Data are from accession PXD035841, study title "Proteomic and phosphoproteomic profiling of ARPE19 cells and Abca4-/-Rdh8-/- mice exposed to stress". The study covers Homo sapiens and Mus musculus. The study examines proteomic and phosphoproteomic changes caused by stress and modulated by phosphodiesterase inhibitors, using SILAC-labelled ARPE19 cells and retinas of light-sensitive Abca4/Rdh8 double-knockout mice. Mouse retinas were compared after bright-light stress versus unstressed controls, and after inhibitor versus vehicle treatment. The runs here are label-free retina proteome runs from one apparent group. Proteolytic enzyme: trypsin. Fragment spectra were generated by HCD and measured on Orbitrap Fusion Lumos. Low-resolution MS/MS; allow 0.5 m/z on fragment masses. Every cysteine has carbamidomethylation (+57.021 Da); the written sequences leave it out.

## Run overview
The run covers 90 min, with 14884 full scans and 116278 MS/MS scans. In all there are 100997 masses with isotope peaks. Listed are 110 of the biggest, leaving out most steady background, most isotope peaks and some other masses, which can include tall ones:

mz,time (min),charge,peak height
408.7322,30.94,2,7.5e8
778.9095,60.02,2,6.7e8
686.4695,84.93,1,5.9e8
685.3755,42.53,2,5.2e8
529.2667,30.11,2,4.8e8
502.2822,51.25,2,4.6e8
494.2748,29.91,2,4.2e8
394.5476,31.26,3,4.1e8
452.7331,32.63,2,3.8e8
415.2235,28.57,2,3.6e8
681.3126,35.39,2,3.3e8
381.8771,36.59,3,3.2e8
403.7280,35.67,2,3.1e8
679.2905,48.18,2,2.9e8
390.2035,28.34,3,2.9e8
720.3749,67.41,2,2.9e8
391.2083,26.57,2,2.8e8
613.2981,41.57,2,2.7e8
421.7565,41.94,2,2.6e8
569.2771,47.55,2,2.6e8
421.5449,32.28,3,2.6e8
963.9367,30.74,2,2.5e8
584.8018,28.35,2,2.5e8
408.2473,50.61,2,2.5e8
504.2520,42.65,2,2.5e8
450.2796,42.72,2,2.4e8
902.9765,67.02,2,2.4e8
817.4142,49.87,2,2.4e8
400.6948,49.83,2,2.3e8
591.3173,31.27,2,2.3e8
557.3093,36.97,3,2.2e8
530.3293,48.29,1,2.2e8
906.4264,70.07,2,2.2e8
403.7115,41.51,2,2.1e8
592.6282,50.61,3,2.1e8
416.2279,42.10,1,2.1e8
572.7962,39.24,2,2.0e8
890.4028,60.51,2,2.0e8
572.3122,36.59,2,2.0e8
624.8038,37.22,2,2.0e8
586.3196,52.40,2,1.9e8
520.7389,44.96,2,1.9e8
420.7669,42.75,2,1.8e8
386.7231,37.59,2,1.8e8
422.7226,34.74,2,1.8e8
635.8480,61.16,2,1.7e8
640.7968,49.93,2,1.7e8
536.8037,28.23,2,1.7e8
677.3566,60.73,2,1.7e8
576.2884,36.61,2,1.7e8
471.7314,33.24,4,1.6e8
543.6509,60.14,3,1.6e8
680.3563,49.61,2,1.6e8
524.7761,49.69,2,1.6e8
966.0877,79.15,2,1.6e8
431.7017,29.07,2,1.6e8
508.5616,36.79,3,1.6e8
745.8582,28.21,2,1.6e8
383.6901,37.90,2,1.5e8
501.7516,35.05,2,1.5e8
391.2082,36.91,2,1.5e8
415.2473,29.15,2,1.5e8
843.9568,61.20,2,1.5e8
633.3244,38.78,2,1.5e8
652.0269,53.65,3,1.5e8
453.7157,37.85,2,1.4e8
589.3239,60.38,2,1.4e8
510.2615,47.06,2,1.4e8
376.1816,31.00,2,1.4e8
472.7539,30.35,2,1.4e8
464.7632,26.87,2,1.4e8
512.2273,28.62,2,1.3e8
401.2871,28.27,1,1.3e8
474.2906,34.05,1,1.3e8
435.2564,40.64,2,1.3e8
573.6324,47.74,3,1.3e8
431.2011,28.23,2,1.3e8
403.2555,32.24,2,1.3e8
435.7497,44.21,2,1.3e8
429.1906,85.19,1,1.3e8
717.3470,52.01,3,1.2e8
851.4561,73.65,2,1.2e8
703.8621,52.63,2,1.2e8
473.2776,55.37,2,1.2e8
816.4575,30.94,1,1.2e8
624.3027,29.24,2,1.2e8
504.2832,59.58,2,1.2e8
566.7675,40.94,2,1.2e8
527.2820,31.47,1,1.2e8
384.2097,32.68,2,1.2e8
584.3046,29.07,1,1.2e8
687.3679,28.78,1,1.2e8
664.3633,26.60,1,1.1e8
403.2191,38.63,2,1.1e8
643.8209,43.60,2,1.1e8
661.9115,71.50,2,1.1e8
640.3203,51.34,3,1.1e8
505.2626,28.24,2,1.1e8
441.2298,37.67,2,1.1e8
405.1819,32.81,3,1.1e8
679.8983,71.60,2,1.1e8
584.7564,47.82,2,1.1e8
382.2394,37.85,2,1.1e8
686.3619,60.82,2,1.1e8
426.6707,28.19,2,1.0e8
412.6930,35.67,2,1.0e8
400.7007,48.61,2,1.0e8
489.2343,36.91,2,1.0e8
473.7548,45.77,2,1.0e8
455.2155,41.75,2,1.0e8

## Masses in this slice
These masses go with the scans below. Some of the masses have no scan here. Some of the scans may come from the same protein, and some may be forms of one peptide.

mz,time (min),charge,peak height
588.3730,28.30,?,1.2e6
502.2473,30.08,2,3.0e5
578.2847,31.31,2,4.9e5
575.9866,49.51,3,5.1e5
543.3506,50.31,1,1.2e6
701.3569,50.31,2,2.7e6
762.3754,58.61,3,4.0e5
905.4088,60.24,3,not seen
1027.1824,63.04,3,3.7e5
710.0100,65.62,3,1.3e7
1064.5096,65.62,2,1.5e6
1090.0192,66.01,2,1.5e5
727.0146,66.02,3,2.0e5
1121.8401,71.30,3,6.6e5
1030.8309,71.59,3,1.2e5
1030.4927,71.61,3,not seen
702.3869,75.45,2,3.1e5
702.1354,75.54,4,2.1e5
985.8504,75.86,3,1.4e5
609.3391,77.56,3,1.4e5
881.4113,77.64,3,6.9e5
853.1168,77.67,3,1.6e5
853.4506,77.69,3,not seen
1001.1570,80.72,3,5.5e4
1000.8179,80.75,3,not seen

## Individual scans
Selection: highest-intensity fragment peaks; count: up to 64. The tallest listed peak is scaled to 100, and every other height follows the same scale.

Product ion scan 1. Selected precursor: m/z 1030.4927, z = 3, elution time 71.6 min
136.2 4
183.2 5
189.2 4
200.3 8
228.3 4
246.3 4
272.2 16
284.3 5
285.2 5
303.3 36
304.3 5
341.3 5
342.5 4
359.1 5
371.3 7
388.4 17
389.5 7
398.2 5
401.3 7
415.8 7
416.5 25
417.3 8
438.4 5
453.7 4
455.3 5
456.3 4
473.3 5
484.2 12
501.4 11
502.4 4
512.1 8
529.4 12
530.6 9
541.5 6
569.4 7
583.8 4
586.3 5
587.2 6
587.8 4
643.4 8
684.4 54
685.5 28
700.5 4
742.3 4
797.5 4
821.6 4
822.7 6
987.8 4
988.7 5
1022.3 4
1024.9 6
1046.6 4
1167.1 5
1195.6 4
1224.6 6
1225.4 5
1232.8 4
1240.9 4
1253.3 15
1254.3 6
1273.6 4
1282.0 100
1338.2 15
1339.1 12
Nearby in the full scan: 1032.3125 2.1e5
Assignments: y2 +PR = 272.2; y3 +E = 401.3; y6 +PGE = 684.4; y7 +H = 821.6; y14^2 = 797.5; y18^2 = 988.7; b2 +GM = 189.2; b3 +N = 303.3; b4 +L = 416.5; b5 +L = 529.4; b6 +G = 586.3; b7 +G = 643.4; b20^2 = 1022.3; b4-H2O = 398.2; a4 = 388.4; a5 or b10^2 = 501.4; b4 iso1 = 417.3; y6 iso1 = 685.5
Plausible peptides:
1) GMNLLGGDENLGPEVGMQETLLHPGEEPR (0.99)

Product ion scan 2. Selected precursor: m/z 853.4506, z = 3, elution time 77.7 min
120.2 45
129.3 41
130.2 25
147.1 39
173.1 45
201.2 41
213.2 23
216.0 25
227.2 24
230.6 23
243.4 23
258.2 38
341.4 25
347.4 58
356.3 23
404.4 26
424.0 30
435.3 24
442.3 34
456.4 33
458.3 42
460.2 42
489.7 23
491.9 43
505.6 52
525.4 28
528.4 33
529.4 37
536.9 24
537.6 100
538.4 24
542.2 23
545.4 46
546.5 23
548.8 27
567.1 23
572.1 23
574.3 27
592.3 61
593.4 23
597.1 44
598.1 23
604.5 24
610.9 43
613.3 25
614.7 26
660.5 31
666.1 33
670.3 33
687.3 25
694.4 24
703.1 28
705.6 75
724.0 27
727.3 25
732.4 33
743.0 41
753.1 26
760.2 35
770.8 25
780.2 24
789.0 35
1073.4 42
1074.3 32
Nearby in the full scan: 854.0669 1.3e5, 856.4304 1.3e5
Assignments: y1 +K = 147.1; y3 +TV = 347.4; y4 +L = 460.2; y6 +NL = 687.3; y9 +PCE = 1073.4; y10^2 +F = 610.9; b2 +LS = 201.2; b4 +QE = 458.3; b5 +S = 545.4; b13^2 = 743.0; b12-H2O^2 = 660.5; a2 = 173.1; F immonium = 120.2; y9 iso1 = 1074.3
Plausible peptides:
1) LSQESPQVLLNQFPCENLLTVK with an M+1 precursor (0.55)
2) LSQESPQVLLN(deam)QFPCENLLTVK (0.20)
3) LSQESPQVLLNQ(deam)FPCENLLTVK (0.10)

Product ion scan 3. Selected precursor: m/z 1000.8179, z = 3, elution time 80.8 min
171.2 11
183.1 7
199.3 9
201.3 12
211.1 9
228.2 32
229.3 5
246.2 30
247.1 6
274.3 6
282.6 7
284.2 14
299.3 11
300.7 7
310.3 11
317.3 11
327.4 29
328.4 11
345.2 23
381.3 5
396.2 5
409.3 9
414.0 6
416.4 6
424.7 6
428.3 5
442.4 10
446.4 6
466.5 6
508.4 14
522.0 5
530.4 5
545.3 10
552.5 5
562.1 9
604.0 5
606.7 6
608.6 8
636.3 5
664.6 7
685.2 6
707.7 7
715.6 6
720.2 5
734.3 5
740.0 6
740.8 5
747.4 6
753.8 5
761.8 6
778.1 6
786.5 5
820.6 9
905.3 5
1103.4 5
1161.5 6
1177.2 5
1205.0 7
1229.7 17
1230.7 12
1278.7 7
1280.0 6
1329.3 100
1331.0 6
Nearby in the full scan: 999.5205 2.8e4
Assignments: y2 +HK = 284.2; y10 = 1278.7; y15^3 = 608.6; y22^2 = 1229.7; b3 +SGT = 246.2; b4 +V = 345.2; b5 +P = 442.4; y3-H2O = 381.3; y4-NH3 = 545.3; b3-H2O = 228.2; a4 = 317.3
Plausible peptides:
1) SGTVPTPLVVGLGAACELAQQEMEYDHK (0.90)

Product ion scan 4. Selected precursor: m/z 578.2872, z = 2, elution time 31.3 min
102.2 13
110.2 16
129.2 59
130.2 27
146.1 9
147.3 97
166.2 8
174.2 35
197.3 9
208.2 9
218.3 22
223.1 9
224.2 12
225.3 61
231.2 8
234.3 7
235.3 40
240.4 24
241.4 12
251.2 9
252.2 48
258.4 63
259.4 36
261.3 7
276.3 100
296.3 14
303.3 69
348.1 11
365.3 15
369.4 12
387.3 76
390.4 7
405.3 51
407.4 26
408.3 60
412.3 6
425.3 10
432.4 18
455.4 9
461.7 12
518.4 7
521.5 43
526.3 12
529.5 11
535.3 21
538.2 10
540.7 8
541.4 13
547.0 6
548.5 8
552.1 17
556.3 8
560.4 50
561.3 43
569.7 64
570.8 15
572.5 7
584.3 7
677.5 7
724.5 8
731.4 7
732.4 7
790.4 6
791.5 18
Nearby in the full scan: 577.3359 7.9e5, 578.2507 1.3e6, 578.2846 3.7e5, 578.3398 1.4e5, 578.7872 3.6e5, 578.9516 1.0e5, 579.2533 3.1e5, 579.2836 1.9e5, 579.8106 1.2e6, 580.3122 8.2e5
Assignments: y1 +K = 147.3; y2 +A = 218.3; y4 +TL = 432.4; y7 +DDE = 791.5; y9^2 +HL = 521.5; b2 +NH = 252.2; b3 +L = 365.3; b6 +DDE = 724.5; y1-H2O = 129.2; b2-H2O = 234.3; b2-NH3 = 235.3; a2 = 224.2; precursor-H2O^2 = 569.7; H immonium = 110.2
Plausible peptides:
1) NHLDDETLAK (0.99)

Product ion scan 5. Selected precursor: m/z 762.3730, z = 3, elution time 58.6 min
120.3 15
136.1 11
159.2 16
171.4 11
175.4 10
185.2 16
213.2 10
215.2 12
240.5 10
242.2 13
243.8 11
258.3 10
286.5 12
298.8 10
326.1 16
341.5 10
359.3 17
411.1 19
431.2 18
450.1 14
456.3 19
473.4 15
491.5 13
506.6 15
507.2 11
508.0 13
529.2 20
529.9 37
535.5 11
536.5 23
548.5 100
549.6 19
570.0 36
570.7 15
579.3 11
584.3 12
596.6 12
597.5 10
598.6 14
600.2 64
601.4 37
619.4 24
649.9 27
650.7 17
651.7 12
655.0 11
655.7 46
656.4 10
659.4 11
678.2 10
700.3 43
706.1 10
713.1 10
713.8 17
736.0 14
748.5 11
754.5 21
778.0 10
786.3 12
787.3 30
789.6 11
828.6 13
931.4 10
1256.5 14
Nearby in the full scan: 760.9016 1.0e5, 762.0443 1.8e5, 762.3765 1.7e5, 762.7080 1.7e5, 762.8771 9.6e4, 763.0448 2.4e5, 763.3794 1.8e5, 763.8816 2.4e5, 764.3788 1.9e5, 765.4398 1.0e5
Assignments: y1 +R = 175.4; y5 = 529.2; y6 +A = 600.2; y8 +DI = 828.6; b4 = 536.5; b8^2 = 491.5; b10^2 +DV = 598.6; b11^2 +D = 655.7; b13^2 +FD = 787.3; b13-H2O^2 = 778.0; a2 = 258.3; F immonium = 120.3
Plausible peptides:
1) REHIN(deam)LGCDVDFDIAGPSIR (0.90)

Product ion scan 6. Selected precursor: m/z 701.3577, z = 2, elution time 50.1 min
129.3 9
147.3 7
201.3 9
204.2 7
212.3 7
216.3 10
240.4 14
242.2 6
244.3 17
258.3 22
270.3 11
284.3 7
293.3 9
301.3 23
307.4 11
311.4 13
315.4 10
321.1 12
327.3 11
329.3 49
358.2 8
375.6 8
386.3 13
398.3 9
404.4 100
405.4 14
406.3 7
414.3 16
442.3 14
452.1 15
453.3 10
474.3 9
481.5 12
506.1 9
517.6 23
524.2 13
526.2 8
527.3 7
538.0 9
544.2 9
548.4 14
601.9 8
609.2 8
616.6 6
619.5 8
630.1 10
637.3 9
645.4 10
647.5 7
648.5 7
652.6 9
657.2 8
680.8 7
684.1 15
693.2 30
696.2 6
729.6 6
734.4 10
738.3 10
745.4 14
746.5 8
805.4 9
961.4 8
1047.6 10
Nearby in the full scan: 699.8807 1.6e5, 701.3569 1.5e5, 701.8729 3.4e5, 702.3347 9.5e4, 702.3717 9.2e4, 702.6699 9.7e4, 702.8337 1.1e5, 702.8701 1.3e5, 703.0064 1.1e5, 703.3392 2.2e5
Assignments: y1 +K = 147.3; y2 +C = 307.4; y3 +P = 404.4; y4 +I = 517.6; y5 +V = 616.6; y6 +E = 745.4; b3 +ADG = 244.3; b6 +TAQ = 544.2; y1-H2O = 129.3; y3-H2O = 386.3; b4-H2O = 327.3; b5-H2O = 398.3; a3 = 216.3; y3 iso1 = 405.4; y6 iso1 = 746.5
Plausible peptides:
1) ADGTAQIEVIPCK (0.99)

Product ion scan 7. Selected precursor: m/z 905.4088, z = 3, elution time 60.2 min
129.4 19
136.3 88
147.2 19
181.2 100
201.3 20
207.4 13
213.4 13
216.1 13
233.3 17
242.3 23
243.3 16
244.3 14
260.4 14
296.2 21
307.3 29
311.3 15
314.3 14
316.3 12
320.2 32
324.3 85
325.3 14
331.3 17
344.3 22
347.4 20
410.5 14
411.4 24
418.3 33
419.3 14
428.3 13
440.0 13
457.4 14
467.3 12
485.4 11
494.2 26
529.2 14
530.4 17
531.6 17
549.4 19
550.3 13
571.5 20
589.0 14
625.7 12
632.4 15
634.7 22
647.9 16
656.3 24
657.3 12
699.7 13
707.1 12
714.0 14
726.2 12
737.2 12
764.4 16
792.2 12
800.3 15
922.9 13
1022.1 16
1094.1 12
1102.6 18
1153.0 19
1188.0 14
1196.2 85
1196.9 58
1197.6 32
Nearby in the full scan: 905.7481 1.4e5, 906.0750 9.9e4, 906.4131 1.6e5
Assignments: y1 +K = 147.2; y2 +L = 260.4; y3 +S = 347.4; y4 +A = 418.3; y5 +L = 531.6; y13^2 = 714.0; y15^2 +AT = 800.3; y19^2 = 1022.1; y21^2 +TC = 1153.0; y22^2 +S = 1196.2; b2 +YC = 324.3; b3 +S = 411.4; y2-H2O = 242.3; a2 = 296.2; Y immonium = 136.3
Plausible peptides:
1) YCSTCAEIMATDGLHENETLASLK (0.99)

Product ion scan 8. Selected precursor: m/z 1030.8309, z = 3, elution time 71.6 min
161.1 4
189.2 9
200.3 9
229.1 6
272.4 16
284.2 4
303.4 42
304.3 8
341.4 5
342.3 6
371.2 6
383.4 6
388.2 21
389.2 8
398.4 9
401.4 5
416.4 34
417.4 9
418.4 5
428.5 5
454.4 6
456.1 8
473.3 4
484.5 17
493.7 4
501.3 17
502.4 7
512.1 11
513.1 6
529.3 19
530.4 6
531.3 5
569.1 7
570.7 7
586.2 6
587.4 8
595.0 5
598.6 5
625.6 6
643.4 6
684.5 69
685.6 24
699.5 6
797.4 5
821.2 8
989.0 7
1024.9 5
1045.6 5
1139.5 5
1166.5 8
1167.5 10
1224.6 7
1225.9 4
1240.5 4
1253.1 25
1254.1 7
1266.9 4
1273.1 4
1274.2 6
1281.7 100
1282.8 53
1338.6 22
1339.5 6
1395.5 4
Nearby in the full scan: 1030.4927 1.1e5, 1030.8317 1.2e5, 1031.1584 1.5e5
Relative to scan 1, this peptide measures about 1.01 Da heavier. The peaks in common include that scan's b3, b4, b5, b7, y2, y3, y6 and y18^2.
Assignments: y2 +PR = 272.4; y3 +E = 401.4; y5 +GE = 587.4; y6 +P = 684.5; y18^2 = 989.0; y19^2 +L = 1045.6; y21^2 +EN = 1167.5; y25^2 = 1338.6; b2 +GM = 189.2; b3 +N = 303.4; b4 +L = 416.4; b5 +L = 529.3; b7 +GG = 643.4; b14^2 = 699.5; y3-H2O = 383.4; b4-H2O = 398.4; a2 = 161.1; a4 = 388.2; b10^2 or a5 = 501.3; b4 iso1 = 417.4; y6 iso1 = 685.6
Plausible peptides:
1) GMNLLGGDENLGPEVGMQ(deam)ETLLHPGEEPR (0.50)
2) GMNLLGGDENLGPEVGMQETLLHPGEEPR with an M+1 precursor (0.05)
3) GMNLLGGDEN(deam)LGPEVGMQETLLHPGEEPR (0.05)

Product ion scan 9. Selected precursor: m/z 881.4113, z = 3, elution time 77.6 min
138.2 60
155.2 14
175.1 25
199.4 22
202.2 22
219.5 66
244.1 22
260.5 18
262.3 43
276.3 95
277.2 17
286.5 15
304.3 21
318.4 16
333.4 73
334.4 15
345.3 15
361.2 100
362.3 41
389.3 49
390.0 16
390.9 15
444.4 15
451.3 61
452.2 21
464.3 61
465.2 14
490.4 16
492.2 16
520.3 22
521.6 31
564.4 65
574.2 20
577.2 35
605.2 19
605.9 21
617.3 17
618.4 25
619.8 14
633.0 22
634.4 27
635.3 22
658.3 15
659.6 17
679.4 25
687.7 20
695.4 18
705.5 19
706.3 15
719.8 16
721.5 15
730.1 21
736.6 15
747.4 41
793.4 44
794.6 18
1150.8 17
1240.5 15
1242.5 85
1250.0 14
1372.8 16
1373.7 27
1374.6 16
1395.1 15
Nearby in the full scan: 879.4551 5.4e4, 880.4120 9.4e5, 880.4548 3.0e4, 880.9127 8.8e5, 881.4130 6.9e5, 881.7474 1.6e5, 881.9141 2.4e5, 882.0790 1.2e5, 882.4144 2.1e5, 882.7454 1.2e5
Assignments: y2 +EK = 276.3; y3 +I = 389.3; y4 +T = 490.4; y5 +D = 605.2; y6 +M = 736.6; y10 = 1150.8; b2 +NF = 262.3; b3 +A = 333.4; b4 +M = 464.3; b5 +I = 577.2; b6 +G = 634.4; b13^2 = 633.0; b2-H2O = 244.1; b6-NH3 = 617.3; b4 iso1 = 465.2
Plausible peptides:
1) NFAMIGLGCGEGGEVVVTDMDTIEK (0.99)

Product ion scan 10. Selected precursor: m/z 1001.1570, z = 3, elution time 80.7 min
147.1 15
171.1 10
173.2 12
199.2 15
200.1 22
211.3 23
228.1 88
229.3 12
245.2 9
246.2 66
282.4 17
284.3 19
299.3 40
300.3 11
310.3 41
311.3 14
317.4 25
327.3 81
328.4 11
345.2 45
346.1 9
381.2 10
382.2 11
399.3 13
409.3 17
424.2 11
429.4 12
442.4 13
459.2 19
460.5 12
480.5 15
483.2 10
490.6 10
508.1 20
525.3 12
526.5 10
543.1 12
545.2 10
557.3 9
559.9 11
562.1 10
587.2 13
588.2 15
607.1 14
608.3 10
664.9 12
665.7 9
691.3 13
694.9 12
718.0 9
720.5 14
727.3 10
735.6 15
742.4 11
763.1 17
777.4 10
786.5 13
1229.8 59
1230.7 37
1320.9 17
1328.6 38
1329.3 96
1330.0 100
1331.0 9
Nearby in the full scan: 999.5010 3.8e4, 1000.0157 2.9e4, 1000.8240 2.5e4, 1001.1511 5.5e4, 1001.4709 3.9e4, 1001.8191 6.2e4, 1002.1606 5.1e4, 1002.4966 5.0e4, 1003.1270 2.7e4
Assignments: y1 +K = 147.1; y2 +H = 284.3; y3 +D = 399.3; y5 +EY = 691.3; y22^2 = 1229.8; y24^2 +PT = 1328.6; b3 +SGT = 246.2; b4 +V = 345.2; b5 +P = 442.4; b15 = 1320.9; y3-NH3 = 382.2; b3-H2O = 228.1; b4-H2O = 327.3; b5-H2O = 424.2; b6-H2O = 525.3
Plausible peptides:
1) SGTVPTPLVVGLGAACELAQQEMEYDHK with an M+1 precursor (0.90)

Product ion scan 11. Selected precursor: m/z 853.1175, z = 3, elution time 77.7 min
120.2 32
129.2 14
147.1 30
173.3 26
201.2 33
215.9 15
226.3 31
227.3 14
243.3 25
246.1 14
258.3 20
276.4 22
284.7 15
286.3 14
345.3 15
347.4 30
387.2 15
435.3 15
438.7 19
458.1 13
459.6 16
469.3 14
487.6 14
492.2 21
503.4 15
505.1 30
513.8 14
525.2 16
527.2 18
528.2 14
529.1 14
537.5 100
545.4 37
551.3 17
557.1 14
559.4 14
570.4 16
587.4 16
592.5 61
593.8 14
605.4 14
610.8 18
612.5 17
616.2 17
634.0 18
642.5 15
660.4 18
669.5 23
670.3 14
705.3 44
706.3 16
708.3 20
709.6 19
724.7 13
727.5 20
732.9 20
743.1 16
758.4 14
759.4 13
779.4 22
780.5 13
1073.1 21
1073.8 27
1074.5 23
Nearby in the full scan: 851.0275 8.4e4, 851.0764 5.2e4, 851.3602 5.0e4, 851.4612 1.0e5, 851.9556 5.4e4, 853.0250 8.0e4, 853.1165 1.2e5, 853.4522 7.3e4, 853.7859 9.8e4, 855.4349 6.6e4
Assignments: y1 +K = 147.1; y2 +V = 246.1; y3 +T = 347.4; y9 = 1073.8; y9^2 = 537.5; b2 +LS = 201.2; b5 +QES = 545.4; b6 +P = 642.5; b11^2 = 605.4; b13^2 +QF = 743.1; y1-H2O = 129.2; b12^2 or y6-H2O = 669.5; F immonium = 120.2
Plausible peptides:
1) LSQESPQVLLNQFPCENLLTVK (0.90)

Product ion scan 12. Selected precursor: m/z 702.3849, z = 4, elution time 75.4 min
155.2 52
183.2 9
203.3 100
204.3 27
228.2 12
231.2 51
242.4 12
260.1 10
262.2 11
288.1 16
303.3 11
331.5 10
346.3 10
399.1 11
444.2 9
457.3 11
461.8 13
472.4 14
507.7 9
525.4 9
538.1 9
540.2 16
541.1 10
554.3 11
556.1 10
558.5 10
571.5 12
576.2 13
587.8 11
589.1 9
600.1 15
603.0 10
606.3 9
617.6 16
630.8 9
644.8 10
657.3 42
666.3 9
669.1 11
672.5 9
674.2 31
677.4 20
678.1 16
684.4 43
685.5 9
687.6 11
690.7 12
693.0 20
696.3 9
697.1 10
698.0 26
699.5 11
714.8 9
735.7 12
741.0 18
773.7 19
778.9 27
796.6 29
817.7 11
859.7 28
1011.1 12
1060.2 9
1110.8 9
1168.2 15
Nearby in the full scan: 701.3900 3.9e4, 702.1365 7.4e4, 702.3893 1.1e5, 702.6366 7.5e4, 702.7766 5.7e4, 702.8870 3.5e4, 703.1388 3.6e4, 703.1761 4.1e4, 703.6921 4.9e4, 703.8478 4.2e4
Assignments: y2 +GK = 204.3; y3 +V = 303.3; y7 = 699.5; y13^2 = 657.3; y14^2 +D = 714.8; y20^2 = 1060.2; y21^2 +T = 1110.8; b2 +VM = 231.2; b5 +GAL = 472.4; a2 = 203.3; a3 = 260.1; y19^3 or b19^3 = 674.2; precursor-H2O^4 = 698.0
Plausible peptides:
1) VMGALNTVVENLHDPDKVSSVLALVGK with an M+1 precursor (0.45)
2) VMGALNTVVEN(deam)LHDPDKVSSVLALVGK (0.25)
Either deamidation, or the instrument picked a heavier isotope.

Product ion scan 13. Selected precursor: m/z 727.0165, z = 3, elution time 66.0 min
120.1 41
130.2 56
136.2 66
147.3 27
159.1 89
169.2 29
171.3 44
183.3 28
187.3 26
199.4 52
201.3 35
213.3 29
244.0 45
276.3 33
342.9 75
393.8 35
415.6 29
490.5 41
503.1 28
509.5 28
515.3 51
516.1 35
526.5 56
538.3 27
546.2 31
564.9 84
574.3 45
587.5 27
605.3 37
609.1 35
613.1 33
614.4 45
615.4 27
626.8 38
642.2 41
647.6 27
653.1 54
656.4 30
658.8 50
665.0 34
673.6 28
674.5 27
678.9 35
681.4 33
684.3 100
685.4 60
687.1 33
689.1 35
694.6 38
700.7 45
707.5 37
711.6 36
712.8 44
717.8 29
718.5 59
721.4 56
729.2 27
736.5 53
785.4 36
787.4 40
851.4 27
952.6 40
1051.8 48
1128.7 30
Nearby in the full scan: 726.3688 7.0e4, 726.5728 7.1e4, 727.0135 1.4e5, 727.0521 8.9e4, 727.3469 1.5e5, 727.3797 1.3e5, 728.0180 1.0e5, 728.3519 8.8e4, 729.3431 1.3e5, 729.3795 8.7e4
Relative to scan 9, this peptide measures about 463.18 Da lighter. Recurring here: scan 9's y2, y4 and y6. Moved by the same mass: scan 9's b6 to 171.3 (b2 here).
Assignments: y1 +K = 147.3; y2 +E = 276.3; y4 +TI = 490.5; y6 +MD = 736.5; y7 +D = 851.4; y8 +T = 952.6; y9 +V = 1051.8; y13^2 = 718.5; b2 +IG = 171.3; b12 = 1128.7; b12^2 = 564.9; b13^2 +V = 614.4; b14^2 +T = 665.0; y5-H2O = 587.5; precursor-H2O^3 = 721.4
Plausible peptides:
1) IGLGCGEGGEVVVTDMDTIEK (0.99)

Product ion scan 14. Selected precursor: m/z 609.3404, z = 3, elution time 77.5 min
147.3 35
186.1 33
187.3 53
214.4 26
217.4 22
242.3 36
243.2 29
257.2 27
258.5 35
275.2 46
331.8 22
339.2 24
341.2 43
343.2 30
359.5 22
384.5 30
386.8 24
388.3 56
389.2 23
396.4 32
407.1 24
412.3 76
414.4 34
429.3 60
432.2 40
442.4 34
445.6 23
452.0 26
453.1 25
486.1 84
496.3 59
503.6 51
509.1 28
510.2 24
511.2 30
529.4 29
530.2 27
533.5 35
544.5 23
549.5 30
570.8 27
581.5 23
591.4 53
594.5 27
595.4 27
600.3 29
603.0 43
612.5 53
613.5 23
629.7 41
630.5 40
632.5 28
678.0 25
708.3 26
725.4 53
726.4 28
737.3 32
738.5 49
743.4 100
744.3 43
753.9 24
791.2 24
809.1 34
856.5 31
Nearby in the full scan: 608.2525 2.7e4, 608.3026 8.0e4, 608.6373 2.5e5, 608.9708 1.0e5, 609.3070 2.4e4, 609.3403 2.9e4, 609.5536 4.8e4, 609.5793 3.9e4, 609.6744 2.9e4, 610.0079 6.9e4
Assignments: nothing assigned
Plausible peptides: none found

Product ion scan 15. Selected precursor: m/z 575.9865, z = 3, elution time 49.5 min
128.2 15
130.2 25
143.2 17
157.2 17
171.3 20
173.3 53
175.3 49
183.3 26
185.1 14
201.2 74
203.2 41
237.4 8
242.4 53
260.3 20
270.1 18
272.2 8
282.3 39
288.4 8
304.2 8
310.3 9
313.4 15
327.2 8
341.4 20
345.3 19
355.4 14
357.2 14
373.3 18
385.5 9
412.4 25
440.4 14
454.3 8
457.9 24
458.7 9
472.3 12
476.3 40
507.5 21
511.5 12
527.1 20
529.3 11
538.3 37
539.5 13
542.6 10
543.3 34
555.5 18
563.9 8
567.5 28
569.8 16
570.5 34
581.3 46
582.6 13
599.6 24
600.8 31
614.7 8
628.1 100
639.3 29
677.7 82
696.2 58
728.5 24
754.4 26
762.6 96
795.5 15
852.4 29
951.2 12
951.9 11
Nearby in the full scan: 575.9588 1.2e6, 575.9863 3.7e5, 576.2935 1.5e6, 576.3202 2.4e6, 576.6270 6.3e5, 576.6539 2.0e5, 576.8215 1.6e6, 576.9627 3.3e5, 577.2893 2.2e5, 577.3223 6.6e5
Assignments: y1 +R = 175.3; y3 +PT = 373.3; y5 +GI = 543.3; y6 +A = 614.7; y10^2 = 563.9; y12^2 +LD = 677.7; b2 +AA = 143.2; b3 +V = 242.4; b4 +A = 313.4; b8 = 754.4; y1-H2O or b4^2 = 157.2; precursor-H2O^3 = 569.8
Plausible peptides:
1) AAVAGLDRAERAGIPTR with an M+2 precursor (0.90)

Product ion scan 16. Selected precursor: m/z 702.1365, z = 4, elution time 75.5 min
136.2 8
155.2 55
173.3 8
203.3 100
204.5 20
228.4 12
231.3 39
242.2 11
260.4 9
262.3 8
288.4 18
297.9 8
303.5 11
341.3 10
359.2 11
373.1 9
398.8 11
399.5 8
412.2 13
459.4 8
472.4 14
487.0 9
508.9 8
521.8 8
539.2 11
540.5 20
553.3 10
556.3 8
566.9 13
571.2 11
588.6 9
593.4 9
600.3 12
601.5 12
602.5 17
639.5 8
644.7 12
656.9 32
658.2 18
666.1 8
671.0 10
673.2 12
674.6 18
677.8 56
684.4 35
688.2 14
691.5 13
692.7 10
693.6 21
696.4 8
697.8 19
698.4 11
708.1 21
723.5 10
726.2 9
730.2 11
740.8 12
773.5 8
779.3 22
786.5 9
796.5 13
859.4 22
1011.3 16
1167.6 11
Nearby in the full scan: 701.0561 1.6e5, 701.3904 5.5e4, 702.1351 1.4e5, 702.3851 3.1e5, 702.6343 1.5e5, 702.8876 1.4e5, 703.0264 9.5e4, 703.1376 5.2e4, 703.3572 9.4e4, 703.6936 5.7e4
Assignments: y3 +VGK = 303.5; y10^2 = 487.0; y13^2 +PDK = 656.9; b2 +VM = 231.3; b3 +G = 288.4; b4 +A = 359.2; b5 +L = 472.4; b4-H2O = 341.3; a2 = 203.3; b8 or y8 = 786.5
Plausible peptides:
1) VMGALNTVVENLHDPDKVSSVLALVGK (0.90)

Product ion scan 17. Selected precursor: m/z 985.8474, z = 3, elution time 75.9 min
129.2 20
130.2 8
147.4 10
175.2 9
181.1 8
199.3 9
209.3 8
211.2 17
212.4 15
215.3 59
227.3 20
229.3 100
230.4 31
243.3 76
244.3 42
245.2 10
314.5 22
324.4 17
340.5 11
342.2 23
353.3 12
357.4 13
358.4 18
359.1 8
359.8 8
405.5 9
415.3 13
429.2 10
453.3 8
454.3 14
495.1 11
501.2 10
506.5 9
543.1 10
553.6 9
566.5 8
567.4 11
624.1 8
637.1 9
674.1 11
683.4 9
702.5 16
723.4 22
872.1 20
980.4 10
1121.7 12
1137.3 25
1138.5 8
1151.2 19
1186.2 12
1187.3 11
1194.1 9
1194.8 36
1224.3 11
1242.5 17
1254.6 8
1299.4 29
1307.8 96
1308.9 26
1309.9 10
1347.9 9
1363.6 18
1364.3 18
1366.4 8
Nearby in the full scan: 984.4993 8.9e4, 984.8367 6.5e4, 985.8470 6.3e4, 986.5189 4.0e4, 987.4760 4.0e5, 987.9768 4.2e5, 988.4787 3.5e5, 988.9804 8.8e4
Assignments: y1 +K = 147.4; y3 +LP = 357.4; y5 +PL = 567.4; y6 +R = 723.4; y10 = 1121.7; y12^2 +N(deam)E = 683.4; y21^2 = 1151.2; y22^2 +S = 1194.8; y24^2 +PE = 1307.8; b2 +EI = 243.3; b3 +V = 342.2; y1-H2O = 129.2; a2 = 215.3; b25-H2O^2 or y12-H2O = 1347.9
Plausible peptides:
1) EIVPESGYSASIDEIN(deam)EADLVRPLLPK (0.70)

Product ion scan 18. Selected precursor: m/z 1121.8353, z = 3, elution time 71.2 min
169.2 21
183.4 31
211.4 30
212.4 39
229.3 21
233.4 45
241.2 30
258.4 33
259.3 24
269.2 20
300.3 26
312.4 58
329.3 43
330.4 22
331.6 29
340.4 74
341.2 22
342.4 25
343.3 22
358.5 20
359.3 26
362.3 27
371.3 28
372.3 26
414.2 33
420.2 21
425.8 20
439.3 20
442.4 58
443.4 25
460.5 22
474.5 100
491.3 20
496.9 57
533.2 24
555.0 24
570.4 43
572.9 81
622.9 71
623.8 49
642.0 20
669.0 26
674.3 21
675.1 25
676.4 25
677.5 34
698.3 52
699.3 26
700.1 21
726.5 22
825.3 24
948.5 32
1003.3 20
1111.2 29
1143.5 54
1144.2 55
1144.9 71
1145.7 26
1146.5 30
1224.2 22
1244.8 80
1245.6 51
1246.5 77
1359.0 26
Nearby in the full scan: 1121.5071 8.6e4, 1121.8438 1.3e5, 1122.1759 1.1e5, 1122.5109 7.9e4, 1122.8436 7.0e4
Assignments: y8 = 948.5; y10^2 +PV = 572.9; y12 +IT = 1359.0; b4 = 329.3; b5 +L = 442.4; b7 +MT = 674.3; b18^2 = 1003.3
Plausible peptides:
1) AAADLMTYCDAHACEDPLITPVPTSEN(deam)PFR (0.30)
2) AAADLMTYCDAHACEDPLITPVPTSENPFR(cit) (0.05)
The site of the modification is ambiguous.

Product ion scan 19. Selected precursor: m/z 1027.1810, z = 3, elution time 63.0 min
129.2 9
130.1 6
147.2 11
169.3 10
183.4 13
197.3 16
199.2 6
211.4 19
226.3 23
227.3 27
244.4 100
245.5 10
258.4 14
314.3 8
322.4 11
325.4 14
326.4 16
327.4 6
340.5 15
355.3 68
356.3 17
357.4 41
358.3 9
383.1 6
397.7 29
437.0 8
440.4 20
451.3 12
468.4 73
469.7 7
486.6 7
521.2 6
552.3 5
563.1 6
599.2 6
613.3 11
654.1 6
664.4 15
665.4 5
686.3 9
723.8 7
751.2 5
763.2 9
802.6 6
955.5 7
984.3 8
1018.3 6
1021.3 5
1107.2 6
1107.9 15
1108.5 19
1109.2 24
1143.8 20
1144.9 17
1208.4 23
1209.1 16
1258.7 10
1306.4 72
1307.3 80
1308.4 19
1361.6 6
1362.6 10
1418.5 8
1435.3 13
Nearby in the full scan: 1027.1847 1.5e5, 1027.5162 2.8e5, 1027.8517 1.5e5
Assignments: y1 +K = 147.2; y2 +P = 244.4; y3 +L = 357.4; y4 +E = 486.6; y14^2 = 802.6; y24^2 = 1306.4; y26^2 +EQ = 1435.3; b2 +LP = 211.4; b4 +EQ = 468.4; b6 +PV = 664.4; b7^2 +E = 397.7; y1-H2O = 129.2; y2-H2O = 226.3; y2-NH3 = 227.3; b3-H2O = 322.4; b4-NH3 = 451.3; a2 = 183.4; a4 = 440.4; b3 or y3-NH3 = 340.5; precursor-H2O^3 = 1021.3; y3 iso1 = 358.3; b6 iso1 = 665.4
Plausible peptides:
1) LPEQPVEAPSEIADSSMTRPQ(deam)ESLELPK (0.70)
2) LPEQPVEAPSEIADSSMTRPQESLELPK with an M+1 precursor (0.10)

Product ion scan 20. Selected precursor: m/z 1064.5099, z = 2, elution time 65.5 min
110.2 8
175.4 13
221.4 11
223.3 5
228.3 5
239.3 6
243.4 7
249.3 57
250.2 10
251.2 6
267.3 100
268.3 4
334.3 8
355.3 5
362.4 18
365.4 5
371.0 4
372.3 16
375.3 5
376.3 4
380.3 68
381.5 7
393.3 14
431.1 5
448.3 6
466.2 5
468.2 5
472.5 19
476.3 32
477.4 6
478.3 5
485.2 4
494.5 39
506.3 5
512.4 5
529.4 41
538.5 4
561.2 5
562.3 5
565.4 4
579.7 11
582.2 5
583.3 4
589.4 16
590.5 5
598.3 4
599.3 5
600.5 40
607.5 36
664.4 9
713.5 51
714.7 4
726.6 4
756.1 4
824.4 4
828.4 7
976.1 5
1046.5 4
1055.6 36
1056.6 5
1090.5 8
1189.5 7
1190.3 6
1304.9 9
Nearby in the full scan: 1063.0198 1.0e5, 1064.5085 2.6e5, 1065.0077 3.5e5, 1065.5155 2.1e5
Relative to scan 5, the neutral mass is about 157.09 Da lighter. Recurring here: that scan's y1, y5, y6 and y8.
Assignments: y1 +R = 175.4; y3 +SI = 375.3; y4 +P = 472.5; y5 +G = 529.4; y6 +A = 600.5; y7 +I = 713.5; y8 +D = 828.4; y12 = 1304.9; b2 +EH = 267.3; b3 +I = 380.3; b4 +N = 494.5; b5 +L = 607.5; b6 +G = 664.4; b7 +C = 824.4; y5-NH3 = 512.4; b2-H2O = 249.3; b3-H2O = 362.4; b4-H2O = 476.3; b5-H2O = 589.4; a2 = 239.3; a4 = 466.2; a5 = 579.7; precursor-H2O^2 = 1055.6; H immonium = 110.2; b3 iso1 = 381.5; y7 iso1 = 714.7
Plausible peptides:
1) EHINLGCDVDFDIAGPSIR (0.99)

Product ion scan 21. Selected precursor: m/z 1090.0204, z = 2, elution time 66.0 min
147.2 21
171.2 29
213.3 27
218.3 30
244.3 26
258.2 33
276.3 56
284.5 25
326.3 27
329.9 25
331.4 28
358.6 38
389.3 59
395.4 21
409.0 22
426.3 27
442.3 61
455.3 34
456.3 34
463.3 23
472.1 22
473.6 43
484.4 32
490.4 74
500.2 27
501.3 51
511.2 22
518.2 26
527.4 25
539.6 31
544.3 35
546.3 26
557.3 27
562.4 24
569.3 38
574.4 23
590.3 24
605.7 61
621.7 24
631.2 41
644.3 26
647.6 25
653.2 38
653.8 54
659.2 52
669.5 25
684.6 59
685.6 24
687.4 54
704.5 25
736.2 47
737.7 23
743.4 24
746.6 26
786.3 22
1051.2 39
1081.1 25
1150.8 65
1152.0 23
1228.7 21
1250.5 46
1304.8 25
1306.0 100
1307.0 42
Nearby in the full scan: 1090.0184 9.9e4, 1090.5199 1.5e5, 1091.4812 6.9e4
The same neutral mass as scan 13, in a different charge state and at about the same time. Recurring here: that scan's b2, y1, y2, y4 and y6.
Assignments: y1 +K = 147.2; y2 +E = 276.3; y3 +I = 389.3; y4 +T = 490.4; y6 +MD = 736.2; y10 = 1150.8; b2 +IG = 171.2; b3 +L = 284.5; b5 +GC = 501.3; b7 +GE = 687.4; b7-H2O = 669.5; precursor-H2O^2 = 1081.1; y10 iso1 = 1152.0
Plausible peptides:
1) IGLGCGEGGEVVVTDMDTIEK (0.99)

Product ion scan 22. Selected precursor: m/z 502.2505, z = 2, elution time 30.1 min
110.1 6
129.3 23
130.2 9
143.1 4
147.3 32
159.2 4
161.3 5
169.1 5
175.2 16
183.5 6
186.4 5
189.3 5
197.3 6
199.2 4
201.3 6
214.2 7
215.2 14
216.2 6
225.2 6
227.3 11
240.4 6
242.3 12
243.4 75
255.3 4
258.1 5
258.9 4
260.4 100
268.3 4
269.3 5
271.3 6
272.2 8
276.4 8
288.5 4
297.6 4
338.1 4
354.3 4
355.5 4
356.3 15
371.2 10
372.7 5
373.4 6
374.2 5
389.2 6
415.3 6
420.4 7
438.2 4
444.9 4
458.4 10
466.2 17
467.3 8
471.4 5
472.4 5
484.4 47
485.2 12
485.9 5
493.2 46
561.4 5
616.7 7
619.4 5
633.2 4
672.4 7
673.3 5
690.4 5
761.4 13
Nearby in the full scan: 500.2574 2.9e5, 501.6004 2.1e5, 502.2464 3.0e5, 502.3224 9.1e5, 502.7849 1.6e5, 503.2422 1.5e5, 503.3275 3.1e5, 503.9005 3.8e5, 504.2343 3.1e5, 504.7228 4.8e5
Assignments: y1 +K = 147.3; y2 +L = 260.4; y3 +E = 389.2; y6 +QDE = 761.4; b2 +EI = 243.4; b3 +Q = 371.2; y1-H2O = 129.3; y2-H2O = 242.3; b2-H2O = 225.2; b3-NH3 = 354.3; a2 = 215.2; a4 = 458.4; precursor-H2O^2 = 493.2
Plausible peptides:
1) EIQDEELK (0.99)

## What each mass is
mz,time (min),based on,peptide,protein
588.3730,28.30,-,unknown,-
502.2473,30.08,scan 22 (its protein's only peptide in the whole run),EIQDEELK,AP5Z1 (rests on one peptide)
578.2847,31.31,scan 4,NHLDDETLAK,Rorb
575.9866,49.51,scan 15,AAVAGLDRAERAGIPTR with an M+2 precursor,Gart
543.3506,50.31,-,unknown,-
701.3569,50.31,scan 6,ADGTAQIEVIPCK,Rorb
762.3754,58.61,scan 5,REHIN(deam)LGCDVDFDIAGPSIR,Vdac1
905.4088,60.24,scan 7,YCSTCAEIMATDGLHENETLASLK,Gnb5
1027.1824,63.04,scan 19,LPEQPVEAPSEIADSSMTRPQ(deam)ESLELPK (uncertain),"Son, if the peptide is right"
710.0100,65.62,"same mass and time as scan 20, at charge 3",EHINLGCDVDFDIAGPSIR,Vdac1
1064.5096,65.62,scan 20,EHINLGCDVDFDIAGPSIR,Vdac1
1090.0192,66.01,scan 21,IGLGCGEGGEVVVTDMDTIEK,Uba1
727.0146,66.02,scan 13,IGLGCGEGGEVVVTDMDTIEK,Uba1
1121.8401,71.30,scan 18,AAADLMTYCDAHACEDPLITPVPTSEN(deam)PFR (only a guess),"Gng3, if the peptide is right"
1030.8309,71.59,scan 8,GMNLLGGDENLGPEVGMQ(deam)ETLLHPGEEPR (uncertain),"Son, if the peptide is right"
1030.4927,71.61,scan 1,GMNLLGGDENLGPEVGMQETLLHPGEEPR,Son
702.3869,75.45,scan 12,VMGALNTVVENLHDPDKVSSVLALVGK with an M+1 precursor (only a guess),"Cygb, if the peptide is right"
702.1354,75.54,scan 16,VMGALNTVVENLHDPDKVSSVLALVGK,Cygb
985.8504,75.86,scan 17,EIVPESGYSASIDEIN(deam)EADLVRPLLPK (uncertain),"Son, if the peptide is right"
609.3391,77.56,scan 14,unknown,-
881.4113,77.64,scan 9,NFAMIGLGCGEGGEVVVTDMDTIEK,Uba1
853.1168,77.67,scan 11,LSQESPQVLLNQFPCENLLTVK,Ttll12
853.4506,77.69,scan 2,LSQESPQVLLNQFPCENLLTVK with an M+1 precursor (modification uncertain),Ttll12
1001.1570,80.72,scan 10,SGTVPTPLVVGLGAACELAQQEMEYDHK with an M+1 precursor,Nfs1
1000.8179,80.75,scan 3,SGTVPTPLVVGLGAACELAQQEMEYDHK,Nfs1

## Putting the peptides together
- Scans 4 and 6: 2 peptides of Nuclear receptor ROR-beta (Rorb, Q8R1B8). These scans cover residues 10-22 and 410-419 of its 470 residues.
- Scans 5 and 20: 2 peptides of Non-selective voltage-gated ion channel VDAC1 (Vdac1, Q60932). These scans cover residues 133-152 of its 296 residues.
- Scans 9, 13 and 21: 2 peptides of Ubiquitin-like modifier-activating enzyme 1 (Uba1, Q02053). These scans cover residues 486-510 of its 1058 residues.